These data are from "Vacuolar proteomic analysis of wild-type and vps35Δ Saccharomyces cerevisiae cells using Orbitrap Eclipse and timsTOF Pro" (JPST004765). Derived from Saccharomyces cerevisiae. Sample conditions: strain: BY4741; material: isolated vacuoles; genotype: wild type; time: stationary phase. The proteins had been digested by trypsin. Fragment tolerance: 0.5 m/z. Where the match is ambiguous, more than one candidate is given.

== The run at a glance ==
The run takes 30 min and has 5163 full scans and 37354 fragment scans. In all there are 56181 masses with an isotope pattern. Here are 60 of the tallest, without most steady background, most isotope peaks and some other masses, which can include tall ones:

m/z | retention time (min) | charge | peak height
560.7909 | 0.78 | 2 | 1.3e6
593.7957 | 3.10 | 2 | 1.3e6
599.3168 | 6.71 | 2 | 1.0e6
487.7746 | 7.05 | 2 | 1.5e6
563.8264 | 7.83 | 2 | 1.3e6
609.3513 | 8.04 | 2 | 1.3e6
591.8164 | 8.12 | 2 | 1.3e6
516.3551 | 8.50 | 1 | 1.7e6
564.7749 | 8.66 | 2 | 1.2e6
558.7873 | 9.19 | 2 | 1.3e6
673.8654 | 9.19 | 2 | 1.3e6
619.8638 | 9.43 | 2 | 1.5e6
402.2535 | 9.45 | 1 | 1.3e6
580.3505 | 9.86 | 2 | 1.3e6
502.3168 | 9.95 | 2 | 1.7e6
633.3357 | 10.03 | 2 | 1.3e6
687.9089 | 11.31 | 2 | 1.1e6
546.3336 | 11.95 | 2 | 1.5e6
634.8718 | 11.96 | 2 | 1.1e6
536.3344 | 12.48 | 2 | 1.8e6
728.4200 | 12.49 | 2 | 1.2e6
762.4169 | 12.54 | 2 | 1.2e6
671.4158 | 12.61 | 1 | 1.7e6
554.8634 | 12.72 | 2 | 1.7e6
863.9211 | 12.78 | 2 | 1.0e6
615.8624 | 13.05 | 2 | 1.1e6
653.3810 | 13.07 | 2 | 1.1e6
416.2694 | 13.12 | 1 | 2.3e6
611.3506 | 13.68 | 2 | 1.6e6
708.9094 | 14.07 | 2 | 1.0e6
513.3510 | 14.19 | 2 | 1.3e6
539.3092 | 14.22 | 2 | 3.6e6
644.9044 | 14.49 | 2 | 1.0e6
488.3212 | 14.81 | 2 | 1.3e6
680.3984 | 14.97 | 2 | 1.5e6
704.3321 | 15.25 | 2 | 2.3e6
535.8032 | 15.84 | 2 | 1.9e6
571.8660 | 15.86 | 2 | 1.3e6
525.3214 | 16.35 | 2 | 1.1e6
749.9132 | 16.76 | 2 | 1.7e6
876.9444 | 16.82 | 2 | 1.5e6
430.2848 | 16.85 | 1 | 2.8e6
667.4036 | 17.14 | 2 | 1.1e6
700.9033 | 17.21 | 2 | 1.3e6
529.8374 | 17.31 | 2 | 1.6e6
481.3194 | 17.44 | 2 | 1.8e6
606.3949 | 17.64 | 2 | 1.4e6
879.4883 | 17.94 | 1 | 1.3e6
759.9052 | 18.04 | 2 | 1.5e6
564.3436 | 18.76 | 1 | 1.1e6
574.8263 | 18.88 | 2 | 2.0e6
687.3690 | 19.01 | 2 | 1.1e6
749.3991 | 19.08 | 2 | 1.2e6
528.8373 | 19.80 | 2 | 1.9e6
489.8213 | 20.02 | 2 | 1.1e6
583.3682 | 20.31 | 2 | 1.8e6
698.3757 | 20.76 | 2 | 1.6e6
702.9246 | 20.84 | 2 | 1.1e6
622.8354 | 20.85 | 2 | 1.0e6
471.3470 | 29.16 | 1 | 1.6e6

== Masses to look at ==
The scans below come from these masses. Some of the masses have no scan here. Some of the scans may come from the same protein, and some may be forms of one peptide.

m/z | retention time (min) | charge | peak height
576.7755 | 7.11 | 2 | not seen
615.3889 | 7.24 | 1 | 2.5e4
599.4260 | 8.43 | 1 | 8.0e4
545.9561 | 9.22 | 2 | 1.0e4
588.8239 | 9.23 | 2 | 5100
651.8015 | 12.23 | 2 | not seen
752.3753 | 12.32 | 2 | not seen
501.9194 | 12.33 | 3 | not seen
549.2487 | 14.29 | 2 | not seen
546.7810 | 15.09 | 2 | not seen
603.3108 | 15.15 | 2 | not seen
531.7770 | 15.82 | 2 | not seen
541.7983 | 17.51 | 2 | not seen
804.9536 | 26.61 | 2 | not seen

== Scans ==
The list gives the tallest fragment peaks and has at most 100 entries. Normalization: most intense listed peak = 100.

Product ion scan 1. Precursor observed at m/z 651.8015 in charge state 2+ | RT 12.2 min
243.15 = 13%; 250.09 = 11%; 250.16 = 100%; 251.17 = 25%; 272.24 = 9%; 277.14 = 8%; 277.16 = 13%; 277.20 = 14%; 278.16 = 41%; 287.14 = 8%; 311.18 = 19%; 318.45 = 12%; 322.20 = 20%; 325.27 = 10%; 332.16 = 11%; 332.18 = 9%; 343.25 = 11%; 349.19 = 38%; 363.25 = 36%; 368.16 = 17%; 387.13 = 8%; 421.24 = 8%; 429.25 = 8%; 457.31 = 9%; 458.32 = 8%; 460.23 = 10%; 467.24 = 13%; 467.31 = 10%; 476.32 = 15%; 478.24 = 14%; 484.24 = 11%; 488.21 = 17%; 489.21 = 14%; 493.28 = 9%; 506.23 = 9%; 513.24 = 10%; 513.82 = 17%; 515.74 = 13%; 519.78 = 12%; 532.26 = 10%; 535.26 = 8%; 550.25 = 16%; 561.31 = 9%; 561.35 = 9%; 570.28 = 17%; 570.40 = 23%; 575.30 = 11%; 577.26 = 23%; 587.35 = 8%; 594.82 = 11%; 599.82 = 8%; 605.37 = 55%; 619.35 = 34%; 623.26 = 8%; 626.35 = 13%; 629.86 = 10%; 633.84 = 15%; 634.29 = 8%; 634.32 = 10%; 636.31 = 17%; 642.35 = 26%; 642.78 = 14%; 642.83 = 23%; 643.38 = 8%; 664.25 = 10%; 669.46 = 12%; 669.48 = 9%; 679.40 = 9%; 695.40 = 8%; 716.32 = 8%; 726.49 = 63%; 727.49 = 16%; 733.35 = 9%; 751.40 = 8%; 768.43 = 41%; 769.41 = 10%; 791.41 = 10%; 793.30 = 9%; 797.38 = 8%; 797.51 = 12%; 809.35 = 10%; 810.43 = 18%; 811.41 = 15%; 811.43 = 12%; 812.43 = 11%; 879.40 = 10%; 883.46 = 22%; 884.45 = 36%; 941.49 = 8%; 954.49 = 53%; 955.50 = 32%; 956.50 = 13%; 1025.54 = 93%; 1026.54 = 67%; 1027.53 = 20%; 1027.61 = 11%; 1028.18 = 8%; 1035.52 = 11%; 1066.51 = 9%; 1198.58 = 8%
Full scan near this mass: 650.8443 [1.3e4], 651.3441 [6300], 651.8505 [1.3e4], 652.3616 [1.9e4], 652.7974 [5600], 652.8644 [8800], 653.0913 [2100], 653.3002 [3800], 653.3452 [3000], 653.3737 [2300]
Assignments: 250.16 is a2 | 278.16 is b2 | 332.16 is b3-NH3 | 349.19 is b3 | 363.25 is y3 | 476.32 is y4 | 513.24 is y9^2+ | 535.26 is b5 | 587.35 is y5-H2O | 594.82 is y10^2+ | 605.37 is y5 | 642.83 is precursor-H2O^2+ | 751.40 is y6-NH3 | 768.43 is y6 | 769.41 is y6 isotope | 809.35 is b7-H2O | 883.46 is y7 | 954.49 is y8 | 955.50 is y8 isotope | 1025.54 is y9 | 1026.54 is y9 isotope
Candidate sequences:
- NYAADYELSTR (confidence 99%)
Protein: Inclusion body clearance protein IML2 (IML2, P47031)

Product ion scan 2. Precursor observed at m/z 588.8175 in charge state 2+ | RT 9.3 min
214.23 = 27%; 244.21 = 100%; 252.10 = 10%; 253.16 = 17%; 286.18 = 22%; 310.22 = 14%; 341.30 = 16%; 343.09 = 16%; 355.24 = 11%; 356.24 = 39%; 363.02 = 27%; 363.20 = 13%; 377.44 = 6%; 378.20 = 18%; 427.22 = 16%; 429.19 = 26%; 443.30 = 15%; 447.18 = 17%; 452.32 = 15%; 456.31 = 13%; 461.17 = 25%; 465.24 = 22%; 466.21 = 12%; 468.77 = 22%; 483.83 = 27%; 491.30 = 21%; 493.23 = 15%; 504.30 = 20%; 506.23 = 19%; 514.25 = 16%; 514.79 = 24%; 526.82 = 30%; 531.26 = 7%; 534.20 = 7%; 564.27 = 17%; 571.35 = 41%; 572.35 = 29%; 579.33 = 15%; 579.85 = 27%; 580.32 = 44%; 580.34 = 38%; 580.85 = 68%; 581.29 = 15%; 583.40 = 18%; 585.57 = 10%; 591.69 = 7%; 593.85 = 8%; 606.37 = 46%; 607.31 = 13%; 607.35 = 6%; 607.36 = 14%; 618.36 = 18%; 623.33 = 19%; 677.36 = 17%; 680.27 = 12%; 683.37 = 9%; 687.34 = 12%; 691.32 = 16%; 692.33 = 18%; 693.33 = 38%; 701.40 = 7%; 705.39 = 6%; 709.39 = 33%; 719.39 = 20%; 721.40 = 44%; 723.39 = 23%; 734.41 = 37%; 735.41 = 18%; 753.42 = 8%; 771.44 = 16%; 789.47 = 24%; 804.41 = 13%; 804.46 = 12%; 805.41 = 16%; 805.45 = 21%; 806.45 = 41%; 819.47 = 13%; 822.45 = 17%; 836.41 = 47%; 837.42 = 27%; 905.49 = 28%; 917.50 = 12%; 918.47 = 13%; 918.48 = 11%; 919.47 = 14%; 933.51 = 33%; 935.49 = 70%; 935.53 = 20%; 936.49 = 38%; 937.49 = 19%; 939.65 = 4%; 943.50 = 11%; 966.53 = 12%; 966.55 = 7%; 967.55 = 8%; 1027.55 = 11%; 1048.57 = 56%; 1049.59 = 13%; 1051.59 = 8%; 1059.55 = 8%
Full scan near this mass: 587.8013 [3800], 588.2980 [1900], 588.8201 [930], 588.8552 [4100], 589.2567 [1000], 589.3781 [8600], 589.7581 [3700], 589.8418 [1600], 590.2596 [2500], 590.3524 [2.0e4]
Assignments: 214.23 is a2 | 244.21 is y2 | 341.30 is b3 | 355.24 is y3-NH3 | 443.30 is y4 | 456.31 is b4 | 571.35 is b5 | 579.85 is precursor-H2O^2+ | 606.37 is y5 | 607.31 is y5 isotope | 721.40 is y6 | 734.41 is b6 | 735.41 is b6 isotope | 805.45 is b7 | 836.41 is y7 | 837.42 is y7 isotope | 917.50 is y8-H2O | 918.47 is y8-NH3 | 933.51 is b8 | 935.49 is y8 | 1048.57 is y9 | 1049.59 is y9 isotope
Candidate sequences:
- KLVDDYAQPK (confidence 99%)
Protein: N-acetylglucosaminyl-phosphatidylinositol de-N-acetylase (GPI12, P23797)

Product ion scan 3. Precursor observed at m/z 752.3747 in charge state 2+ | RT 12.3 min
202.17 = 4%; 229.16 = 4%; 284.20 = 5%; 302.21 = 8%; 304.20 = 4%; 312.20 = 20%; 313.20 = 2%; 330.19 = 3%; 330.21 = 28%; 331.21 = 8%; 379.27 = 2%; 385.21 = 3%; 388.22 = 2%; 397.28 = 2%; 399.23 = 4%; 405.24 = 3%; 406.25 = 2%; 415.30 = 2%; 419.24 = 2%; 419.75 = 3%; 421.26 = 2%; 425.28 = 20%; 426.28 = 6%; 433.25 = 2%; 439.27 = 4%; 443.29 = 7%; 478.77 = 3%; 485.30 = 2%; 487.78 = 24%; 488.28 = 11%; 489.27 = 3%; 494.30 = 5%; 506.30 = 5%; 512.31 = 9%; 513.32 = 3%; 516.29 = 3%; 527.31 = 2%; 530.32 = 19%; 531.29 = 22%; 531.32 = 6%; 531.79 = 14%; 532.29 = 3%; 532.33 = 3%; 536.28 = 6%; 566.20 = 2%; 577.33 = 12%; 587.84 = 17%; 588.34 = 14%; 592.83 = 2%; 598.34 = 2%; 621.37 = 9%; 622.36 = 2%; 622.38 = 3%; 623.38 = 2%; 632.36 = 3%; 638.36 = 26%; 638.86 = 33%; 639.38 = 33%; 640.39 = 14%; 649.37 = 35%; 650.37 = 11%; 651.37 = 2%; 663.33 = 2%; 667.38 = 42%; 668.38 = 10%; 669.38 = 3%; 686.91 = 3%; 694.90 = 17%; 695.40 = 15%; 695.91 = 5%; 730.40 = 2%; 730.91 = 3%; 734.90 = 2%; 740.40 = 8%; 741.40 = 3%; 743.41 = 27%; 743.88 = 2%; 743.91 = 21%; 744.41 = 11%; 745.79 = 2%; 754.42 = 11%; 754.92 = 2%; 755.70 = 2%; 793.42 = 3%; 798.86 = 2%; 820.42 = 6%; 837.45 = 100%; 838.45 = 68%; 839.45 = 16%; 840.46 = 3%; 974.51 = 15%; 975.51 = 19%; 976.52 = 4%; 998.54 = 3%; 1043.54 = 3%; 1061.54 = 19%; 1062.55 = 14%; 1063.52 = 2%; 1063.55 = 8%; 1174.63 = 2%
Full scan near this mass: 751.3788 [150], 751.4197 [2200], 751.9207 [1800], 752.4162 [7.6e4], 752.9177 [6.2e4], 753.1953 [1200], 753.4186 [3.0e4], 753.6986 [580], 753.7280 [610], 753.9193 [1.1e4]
Assignments: 229.16 is b2 | 302.21 is a3 | 304.20 is y2 | 312.20 is b3-H2O | 330.21 is b3 | 405.24 is y3 | 415.30 is a4 | 425.28 is b4-H2O | 443.29 is b4 | 487.78 is y8^2+ | 506.30 is y4 | 512.31 is b5-H2O | 530.32 is b5 | 531.29 is y9^2+ | 577.33 is y5 | 587.84 is y10^2+ | 638.36 is y11^2+ | 639.38 is a6 | 649.37 is b6-H2O | 650.37 is b6-H2O isotope | 667.38 is b6 | 668.38 is b6 isotope | 694.90 is y12^2+ | 740.40 is y6 | 741.40 is y6 isotope | 743.41 is precursor-H2O^2+ | 820.42 is y7-NH3 | 837.45 is y7 | 838.45 is y7 isotope | 974.51 is y8 | 998.54 is b9 | 1043.54 is y9-H2O | 1061.54 is y9 | 1062.55 is y9 isotope | 1174.63 is y10
Candidate sequences:
- DLTISHPYATTER (confidence 99%)
Protein: Diacylglycerol pyrophosphate phosphatase 1 (DPP1, Q05521)

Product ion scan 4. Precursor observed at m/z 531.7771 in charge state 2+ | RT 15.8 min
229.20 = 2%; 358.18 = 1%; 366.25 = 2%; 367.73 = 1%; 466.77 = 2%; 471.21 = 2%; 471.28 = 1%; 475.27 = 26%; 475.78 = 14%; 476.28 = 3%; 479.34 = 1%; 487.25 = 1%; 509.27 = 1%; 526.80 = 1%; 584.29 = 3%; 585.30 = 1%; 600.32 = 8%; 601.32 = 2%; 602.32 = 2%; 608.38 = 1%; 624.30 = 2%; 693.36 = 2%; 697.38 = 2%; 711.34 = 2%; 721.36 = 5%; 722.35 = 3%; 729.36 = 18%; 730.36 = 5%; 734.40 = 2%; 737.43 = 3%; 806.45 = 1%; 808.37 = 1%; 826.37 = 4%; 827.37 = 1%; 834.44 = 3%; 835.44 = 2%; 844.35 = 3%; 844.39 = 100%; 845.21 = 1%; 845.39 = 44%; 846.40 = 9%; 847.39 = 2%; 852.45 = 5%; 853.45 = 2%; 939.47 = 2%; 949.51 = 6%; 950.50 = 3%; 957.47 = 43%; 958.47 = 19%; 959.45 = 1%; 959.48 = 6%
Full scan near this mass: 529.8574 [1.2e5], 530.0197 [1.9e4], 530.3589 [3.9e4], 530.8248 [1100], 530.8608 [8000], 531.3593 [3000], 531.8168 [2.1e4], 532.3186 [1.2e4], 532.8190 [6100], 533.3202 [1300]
Assignments: 229.20 is y2 | 366.25 is y3 | 475.27 is y8^2+ | 584.29 is b5 | 585.30 is b5 isotope | 697.38 is b6 | 737.43 is y6 | 852.45 is y7 | 853.45 is y7 isotope | 949.51 is y8 | 950.50 is y8 isotope
Candidate sequences:
- IPDEELHPL (confidence 90%)
Protein: Diacylglycerol pyrophosphate phosphatase 1 (DPP1, Q05521)

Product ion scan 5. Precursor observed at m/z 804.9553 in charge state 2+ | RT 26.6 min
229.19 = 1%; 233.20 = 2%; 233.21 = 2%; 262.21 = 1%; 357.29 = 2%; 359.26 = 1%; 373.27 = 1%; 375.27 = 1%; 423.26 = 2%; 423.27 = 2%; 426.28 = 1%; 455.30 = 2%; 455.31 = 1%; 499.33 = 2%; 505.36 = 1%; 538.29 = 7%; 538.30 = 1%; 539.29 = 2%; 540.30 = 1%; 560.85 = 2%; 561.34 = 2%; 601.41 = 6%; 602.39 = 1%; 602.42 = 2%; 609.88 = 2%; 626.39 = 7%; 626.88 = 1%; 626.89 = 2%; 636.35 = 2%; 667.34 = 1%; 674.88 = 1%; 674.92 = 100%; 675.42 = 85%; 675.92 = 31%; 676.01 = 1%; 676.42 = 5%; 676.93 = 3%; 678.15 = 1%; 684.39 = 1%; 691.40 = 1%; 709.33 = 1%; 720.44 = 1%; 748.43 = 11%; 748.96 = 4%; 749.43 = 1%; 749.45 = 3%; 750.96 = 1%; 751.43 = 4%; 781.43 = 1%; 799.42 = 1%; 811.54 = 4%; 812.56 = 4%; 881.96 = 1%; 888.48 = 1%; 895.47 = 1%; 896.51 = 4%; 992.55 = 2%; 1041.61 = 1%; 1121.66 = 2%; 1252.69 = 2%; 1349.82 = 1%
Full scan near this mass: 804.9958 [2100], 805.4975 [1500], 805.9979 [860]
Assignments: 233.20 is a2 | 357.29 is y3 | 601.41 is y5 | 602.39 is y5 isotope | 626.39 is y11^2+ | 674.92 is y12^2+ | 748.43 is y13^2+ | 811.54 is y7
Candidate sequences:
- IFPPIDDPLPFKPL (confidence 90%)
Protein: Diacylglycerol pyrophosphate phosphatase 1 (DPP1, Q05521)

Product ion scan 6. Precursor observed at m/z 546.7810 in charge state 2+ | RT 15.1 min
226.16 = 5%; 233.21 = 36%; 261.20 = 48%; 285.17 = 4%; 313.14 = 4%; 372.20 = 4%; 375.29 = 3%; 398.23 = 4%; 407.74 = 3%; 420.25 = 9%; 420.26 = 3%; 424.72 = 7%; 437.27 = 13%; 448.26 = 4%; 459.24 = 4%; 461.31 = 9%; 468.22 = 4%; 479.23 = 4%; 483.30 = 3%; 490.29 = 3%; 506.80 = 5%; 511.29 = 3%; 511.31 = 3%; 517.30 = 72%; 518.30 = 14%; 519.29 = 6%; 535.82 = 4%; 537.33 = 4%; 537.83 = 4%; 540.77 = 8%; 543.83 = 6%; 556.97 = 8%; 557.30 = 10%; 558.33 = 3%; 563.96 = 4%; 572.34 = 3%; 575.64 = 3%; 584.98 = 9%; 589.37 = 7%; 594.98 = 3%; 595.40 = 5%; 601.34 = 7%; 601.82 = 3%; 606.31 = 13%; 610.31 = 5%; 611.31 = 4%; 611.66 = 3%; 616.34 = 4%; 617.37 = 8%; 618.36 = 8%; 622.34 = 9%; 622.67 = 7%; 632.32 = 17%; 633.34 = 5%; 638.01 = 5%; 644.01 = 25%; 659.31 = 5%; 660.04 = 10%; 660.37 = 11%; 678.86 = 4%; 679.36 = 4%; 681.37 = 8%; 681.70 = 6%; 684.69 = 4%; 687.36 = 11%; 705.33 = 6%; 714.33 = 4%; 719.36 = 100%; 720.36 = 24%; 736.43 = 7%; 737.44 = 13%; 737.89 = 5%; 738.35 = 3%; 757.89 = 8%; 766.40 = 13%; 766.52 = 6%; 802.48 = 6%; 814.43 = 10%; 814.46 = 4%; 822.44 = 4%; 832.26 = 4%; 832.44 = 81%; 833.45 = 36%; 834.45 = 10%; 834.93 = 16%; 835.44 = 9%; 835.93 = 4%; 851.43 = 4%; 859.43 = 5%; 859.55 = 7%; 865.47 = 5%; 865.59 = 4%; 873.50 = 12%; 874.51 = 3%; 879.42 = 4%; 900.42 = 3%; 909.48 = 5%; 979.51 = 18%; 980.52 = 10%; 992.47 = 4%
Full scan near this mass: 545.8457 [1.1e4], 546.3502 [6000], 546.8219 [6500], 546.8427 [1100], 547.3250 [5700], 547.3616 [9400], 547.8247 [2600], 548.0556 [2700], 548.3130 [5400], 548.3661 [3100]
Assignments: 233.21 is a2 | 261.20 is b2 | 420.25 is y4 | 461.31 is b4 | 517.30 is y5 | 518.30 is y5 isotope | 632.32 is y6 | 633.34 is y6 isotope | 719.36 is y7 | 720.36 is y7 isotope | 802.48 is b7 | 814.43 is y8-H2O | 832.44 is y8 | 833.45 is y8 isotope | 979.51 is y9 | 980.52 is y9 isotope
Candidate sequences:
- LFLSDPESGK (confidence 99%)
Protein: Ubiquitin-binding protein CUE5 (CUE5, Q08412)

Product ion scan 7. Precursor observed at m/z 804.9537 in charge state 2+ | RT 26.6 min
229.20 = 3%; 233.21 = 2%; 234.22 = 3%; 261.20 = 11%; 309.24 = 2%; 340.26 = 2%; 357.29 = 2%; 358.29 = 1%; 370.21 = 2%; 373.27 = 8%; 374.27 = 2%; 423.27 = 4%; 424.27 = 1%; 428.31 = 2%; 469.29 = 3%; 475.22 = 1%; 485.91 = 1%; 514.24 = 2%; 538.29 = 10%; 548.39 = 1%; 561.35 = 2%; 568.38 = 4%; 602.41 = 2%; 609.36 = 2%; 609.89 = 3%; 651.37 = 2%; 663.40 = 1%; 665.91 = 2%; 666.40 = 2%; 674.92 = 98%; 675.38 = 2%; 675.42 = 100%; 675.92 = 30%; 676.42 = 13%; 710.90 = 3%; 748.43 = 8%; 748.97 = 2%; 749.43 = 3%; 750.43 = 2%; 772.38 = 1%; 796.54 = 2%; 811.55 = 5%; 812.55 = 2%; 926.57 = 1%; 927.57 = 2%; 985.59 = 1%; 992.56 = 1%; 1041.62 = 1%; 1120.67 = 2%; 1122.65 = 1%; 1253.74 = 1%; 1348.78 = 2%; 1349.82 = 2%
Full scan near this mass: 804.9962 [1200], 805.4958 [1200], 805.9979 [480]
The same precursor as scan 5 and at about the same time. Shared peaks include that scan's y7, y12^2+ and y13^2+.
Assignments: 229.20 is y2 | 261.20 is b2 | 568.38 is b5 | 665.91 is y12-H2O^2+ | 674.92 is y12^2+ | 748.43 is y13^2+ | 811.55 is y7 | 812.55 is y7 isotope
Candidate sequences:
- IFPPIDDPLPFKPL (confidence 99%)
Protein: Diacylglycerol pyrophosphate phosphatase 1 (DPP1, Q05521)

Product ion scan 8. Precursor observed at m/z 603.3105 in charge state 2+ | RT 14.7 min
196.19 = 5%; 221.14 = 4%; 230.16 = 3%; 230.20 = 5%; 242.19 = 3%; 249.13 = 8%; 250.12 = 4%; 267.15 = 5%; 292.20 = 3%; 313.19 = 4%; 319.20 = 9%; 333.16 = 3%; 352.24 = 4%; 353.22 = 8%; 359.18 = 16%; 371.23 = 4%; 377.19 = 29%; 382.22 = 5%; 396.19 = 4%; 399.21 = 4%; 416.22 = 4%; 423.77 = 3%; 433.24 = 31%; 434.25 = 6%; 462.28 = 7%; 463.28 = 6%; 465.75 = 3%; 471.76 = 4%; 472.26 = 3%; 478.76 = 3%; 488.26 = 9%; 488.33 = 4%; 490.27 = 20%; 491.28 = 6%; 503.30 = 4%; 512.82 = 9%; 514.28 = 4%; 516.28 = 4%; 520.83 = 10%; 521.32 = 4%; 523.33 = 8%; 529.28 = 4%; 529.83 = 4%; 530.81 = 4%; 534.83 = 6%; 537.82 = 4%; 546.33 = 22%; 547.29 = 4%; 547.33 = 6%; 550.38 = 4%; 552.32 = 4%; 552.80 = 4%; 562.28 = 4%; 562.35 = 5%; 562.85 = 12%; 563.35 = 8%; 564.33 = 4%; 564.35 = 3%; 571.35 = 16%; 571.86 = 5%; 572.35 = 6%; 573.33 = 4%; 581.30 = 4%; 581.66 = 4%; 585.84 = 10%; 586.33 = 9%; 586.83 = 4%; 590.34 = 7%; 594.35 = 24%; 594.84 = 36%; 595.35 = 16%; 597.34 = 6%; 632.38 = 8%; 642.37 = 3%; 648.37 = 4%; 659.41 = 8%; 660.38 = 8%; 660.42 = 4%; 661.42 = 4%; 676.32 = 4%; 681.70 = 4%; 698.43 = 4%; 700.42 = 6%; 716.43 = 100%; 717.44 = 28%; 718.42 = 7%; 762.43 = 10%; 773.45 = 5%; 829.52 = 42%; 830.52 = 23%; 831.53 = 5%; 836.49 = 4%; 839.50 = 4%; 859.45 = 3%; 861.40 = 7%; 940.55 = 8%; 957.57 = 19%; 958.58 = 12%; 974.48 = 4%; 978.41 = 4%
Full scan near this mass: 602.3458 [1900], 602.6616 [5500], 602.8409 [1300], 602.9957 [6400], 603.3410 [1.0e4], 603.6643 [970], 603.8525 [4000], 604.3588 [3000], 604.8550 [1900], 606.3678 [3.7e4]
Assignments: 221.14 is a2 | 249.13 is b2 | 319.20 is y3 | 359.18 is b3-H2O | 377.19 is b3 | 416.22 is y4-NH3 | 433.24 is y4 | 434.25 is y4 isotope | 462.28 is a4 | 472.26 is b4-H2O | 490.27 is b4 | 491.28 is b4 isotope | 520.83 is y10-H2O^2+ | 546.33 is y5 | 594.35 is precursor-H2O^2+ | 632.38 is a6 | 659.41 is y6 | 698.43 is y7-H2O | 716.43 is y7 | 717.44 is y7 isotope | 773.45 is b7 | 829.52 is y8 | 830.52 is y8 isotope | 940.55 is y9-NH3 | 957.57 is y9 | 958.58 is y9 isotope
Candidate sequences:
- M[Oxidation]TQLGLLNDGK (confidence 99%)
Protein: Inclusion body clearance protein IML2 (IML2, P47031)

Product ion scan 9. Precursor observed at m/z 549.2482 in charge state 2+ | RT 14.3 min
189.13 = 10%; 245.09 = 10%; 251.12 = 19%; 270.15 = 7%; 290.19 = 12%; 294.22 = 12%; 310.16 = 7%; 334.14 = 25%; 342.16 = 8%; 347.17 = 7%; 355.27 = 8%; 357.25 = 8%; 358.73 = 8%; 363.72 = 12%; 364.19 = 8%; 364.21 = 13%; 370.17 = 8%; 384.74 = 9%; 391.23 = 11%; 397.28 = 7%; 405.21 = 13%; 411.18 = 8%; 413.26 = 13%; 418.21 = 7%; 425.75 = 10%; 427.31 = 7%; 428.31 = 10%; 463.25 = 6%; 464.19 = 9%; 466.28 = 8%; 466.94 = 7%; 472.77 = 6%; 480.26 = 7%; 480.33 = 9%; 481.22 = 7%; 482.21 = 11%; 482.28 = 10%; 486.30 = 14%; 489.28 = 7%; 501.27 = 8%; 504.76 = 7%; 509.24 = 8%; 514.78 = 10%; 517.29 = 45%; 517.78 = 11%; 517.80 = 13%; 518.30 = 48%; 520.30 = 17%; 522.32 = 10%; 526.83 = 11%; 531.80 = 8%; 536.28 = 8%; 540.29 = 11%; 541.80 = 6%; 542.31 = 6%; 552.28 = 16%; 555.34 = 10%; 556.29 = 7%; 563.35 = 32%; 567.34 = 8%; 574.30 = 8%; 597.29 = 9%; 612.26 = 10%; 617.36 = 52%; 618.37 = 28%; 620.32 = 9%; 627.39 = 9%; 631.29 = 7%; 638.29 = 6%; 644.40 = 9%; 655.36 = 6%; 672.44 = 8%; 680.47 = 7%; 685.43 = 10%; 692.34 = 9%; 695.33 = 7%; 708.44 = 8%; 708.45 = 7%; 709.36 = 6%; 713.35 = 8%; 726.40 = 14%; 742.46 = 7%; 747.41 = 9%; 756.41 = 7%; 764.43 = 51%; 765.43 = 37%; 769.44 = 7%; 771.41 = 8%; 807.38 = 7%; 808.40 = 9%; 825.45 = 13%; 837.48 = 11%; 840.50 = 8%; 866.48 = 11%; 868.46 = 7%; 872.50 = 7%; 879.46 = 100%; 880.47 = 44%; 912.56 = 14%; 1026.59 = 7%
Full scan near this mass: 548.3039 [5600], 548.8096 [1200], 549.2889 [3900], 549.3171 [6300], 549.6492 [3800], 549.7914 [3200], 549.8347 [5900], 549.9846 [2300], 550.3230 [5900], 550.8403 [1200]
Assignments: 290.19 is y2 | 334.14 is b3 | 405.21 is y3 | 463.25 is b4-H2O | 481.22 is b4 | 501.27 is y4-NH3 | 518.30 is y4 | 540.29 is precursor-H2O^2+ | 552.28 is a5 | 617.36 is y5 | 618.37 is y5 isotope | 747.41 is y6-NH3 | 764.43 is y6 | 808.40 is b7 | 879.46 is y7 | 880.47 is y7 isotope | 1026.59 is y8
Candidate sequences:
- AM[Oxidation]DFVLDDR (confidence 99%)
Protein: Inclusion body clearance protein IML2 (IML2, P47031)

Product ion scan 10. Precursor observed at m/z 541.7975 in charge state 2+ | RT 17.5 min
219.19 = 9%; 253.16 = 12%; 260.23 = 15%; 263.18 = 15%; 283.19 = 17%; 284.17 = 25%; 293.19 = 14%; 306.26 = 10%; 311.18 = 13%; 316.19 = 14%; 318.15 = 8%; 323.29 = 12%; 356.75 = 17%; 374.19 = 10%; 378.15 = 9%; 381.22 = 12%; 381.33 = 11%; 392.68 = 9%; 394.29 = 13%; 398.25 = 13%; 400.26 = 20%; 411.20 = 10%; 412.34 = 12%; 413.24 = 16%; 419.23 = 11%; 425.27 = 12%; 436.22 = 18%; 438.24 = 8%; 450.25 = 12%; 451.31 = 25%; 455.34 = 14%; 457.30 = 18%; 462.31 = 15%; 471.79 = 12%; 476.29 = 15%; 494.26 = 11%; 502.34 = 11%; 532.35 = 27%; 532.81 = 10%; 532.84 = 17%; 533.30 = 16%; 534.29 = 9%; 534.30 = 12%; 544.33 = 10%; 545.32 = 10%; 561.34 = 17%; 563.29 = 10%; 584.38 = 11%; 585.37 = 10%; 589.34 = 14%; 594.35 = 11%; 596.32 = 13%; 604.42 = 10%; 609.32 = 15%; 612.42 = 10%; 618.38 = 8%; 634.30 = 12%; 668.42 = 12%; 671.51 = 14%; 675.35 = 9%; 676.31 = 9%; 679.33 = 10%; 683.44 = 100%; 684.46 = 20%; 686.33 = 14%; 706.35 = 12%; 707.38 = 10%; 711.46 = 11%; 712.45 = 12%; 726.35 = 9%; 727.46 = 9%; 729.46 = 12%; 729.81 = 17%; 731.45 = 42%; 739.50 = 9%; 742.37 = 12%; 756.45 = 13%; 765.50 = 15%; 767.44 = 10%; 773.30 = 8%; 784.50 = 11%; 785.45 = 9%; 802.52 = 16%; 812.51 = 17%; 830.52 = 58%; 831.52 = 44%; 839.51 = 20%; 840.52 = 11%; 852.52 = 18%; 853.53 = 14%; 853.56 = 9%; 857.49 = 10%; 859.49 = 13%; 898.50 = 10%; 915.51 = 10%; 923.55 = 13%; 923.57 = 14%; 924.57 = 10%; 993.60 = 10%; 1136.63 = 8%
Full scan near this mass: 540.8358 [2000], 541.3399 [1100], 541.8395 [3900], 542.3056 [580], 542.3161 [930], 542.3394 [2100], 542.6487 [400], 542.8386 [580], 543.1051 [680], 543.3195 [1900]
Assignments: 253.16 is y2 | 323.29 is b3-H2O | 394.29 is b4-H2O | 400.26 is y3 | 412.34 is b4 | 532.84 is precursor-H2O^2+ | 584.38 is b6 | 671.51 is y6 | 683.44 is b7 | 684.46 is b7 isotope | 742.37 is y7 | 812.51 is b8-H2O | 830.52 is b8 | 993.60 is b9
Candidate sequences:
- KLVADGVFYA (confidence 98%)
Protein: Small ribosomal subunit protein uS3 (RPS3, P05750)

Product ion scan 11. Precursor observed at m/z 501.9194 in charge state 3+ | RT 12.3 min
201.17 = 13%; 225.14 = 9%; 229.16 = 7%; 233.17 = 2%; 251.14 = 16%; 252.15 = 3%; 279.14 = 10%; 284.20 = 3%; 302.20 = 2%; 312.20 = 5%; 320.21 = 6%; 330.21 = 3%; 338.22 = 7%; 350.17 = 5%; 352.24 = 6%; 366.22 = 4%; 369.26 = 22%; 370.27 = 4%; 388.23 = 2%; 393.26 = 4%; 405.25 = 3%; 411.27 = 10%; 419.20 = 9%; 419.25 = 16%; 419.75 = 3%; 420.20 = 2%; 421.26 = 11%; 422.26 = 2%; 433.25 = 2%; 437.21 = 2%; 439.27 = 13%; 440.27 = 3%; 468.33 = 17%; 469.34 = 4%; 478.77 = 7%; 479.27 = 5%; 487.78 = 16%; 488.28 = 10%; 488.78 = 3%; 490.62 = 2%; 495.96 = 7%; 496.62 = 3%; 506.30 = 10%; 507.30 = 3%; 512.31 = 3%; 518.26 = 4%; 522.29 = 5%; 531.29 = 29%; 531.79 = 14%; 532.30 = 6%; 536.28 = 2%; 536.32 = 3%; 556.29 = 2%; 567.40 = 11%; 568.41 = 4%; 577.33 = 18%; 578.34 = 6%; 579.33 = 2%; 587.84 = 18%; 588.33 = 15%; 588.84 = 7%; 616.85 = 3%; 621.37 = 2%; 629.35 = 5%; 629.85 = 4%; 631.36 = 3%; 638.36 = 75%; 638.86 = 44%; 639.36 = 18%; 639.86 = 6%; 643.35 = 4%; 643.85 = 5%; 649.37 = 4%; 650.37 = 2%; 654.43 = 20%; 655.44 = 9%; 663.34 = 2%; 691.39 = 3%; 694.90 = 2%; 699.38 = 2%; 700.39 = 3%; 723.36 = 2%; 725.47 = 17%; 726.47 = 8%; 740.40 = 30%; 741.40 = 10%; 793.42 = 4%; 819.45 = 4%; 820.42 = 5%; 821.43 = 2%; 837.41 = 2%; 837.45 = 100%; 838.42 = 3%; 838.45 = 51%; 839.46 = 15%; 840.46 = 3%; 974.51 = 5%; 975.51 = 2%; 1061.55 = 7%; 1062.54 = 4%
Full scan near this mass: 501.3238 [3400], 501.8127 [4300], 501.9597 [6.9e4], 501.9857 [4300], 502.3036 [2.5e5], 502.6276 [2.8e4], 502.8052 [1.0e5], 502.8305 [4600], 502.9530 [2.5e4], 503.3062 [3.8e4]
Same neutral mass as scan 3, in a different charge state and at about the same time. Recurring here: that scan's y6, y7, y8, y8^2+, y9, y9^2+, y10^2+ and y11^2+.
Assignments: 201.17 is a2 | 229.16 is b2 | 302.20 is a3 | 330.21 is b3 | 405.25 is y3 | 419.25 is y7^2+ | 487.78 is y8^2+ | 506.30 is y4 | 507.30 is y4 isotope | 531.29 is y9^2+ | 577.33 is y5 | 578.34 is y5 isotope | 587.84 is y10^2+ | 638.36 is y11^2+ | 740.40 is y6 | 741.40 is y6 isotope | 837.45 is y7 | 838.42 is y7 isotope | 974.51 is y8 | 975.51 is y8 isotope | 1061.55 is y9 | 1062.54 is y9 isotope
Candidate sequences:
- DLTISHPYATTER (confidence 99%)
Protein: Diacylglycerol pyrophosphate phosphatase 1 (DPP1, Q05521)

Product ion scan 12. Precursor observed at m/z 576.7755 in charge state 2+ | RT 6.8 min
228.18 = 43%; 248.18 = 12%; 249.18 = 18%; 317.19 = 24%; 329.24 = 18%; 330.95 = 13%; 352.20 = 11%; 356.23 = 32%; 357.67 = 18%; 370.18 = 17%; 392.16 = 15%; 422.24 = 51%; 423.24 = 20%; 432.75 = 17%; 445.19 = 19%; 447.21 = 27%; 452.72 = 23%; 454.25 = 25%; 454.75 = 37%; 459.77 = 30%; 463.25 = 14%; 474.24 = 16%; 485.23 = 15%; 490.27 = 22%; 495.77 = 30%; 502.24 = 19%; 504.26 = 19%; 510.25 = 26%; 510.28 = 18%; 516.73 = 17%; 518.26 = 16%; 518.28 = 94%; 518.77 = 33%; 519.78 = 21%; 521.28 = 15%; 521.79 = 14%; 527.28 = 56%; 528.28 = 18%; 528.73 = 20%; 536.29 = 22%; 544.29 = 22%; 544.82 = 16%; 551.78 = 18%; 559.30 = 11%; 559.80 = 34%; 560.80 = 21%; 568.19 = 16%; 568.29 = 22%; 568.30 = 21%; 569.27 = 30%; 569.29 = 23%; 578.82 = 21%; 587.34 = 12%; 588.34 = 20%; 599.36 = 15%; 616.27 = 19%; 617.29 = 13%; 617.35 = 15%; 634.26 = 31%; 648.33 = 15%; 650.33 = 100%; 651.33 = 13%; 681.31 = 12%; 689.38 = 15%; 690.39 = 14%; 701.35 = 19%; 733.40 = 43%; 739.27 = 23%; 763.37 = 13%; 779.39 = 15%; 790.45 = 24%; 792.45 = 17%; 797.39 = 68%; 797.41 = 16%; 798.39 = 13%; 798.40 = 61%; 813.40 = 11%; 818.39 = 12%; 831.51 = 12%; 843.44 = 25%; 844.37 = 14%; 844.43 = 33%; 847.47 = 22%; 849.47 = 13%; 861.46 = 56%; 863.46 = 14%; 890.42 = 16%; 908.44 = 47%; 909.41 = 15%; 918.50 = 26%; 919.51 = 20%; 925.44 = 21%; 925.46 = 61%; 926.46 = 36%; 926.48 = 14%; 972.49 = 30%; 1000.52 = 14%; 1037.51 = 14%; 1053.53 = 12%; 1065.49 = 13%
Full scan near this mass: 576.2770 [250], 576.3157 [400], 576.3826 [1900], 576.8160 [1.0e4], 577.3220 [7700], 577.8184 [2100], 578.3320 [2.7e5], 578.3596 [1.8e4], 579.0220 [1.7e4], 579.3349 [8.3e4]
Assignments: 228.18 is b2 | 356.23 is b3 | 422.24 is y3 | 423.24 is y3 isotope | 527.28 is y8^2+ | 536.29 is y4 | 599.36 is b5-H2O | 650.33 is y5 | 651.33 is y5 isotope | 797.39 is y6 | 925.46 is y7 | 926.46 is y7 isotope | 1053.53 is y8
Candidate sequences:
- VQQFNNM[Oxidation]QK (confidence 99%)
Protein: Inclusion body clearance protein IML2 (IML2, P47031)

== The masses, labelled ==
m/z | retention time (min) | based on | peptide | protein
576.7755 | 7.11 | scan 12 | VQQFNNM[Oxidation]QK | IML2
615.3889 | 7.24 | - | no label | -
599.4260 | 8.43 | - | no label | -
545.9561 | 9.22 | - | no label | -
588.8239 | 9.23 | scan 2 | KLVDDYAQPK | GPI12
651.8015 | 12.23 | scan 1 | NYAADYELSTR | IML2
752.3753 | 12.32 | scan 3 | DLTISHPYATTER | DPP1
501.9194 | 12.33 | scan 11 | DLTISHPYATTER | DPP1
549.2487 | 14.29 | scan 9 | AM[Oxidation]DFVLDDR | IML2
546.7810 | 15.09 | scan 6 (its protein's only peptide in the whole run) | LFLSDPESGK | CUE5 (rests on one peptide)
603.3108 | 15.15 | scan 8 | M[Oxidation]TQLGLLNDGK | IML2
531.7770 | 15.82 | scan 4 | IPDEELHPL | DPP1
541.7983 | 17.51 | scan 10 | KLVADGVFYA | RPS3
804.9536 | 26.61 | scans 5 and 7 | IFPPIDDPLPFKPL | DPP1

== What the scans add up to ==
- Scans 1, 8, 9 and 12: 4 peptides of Inclusion body clearance protein IML2 (IML2, P47031). These scans cover residues 40-48, 506-516, 555-563 and 704-714 of its 731 residues.
- Scans 3, 4, 5, 7 and 11: 3 peptides of Diacylglycerol pyrophosphate phosphatase 1 (DPP1, Q05521). These scans cover residues 49-61, 246-259 and 276-284 of its 289 residues.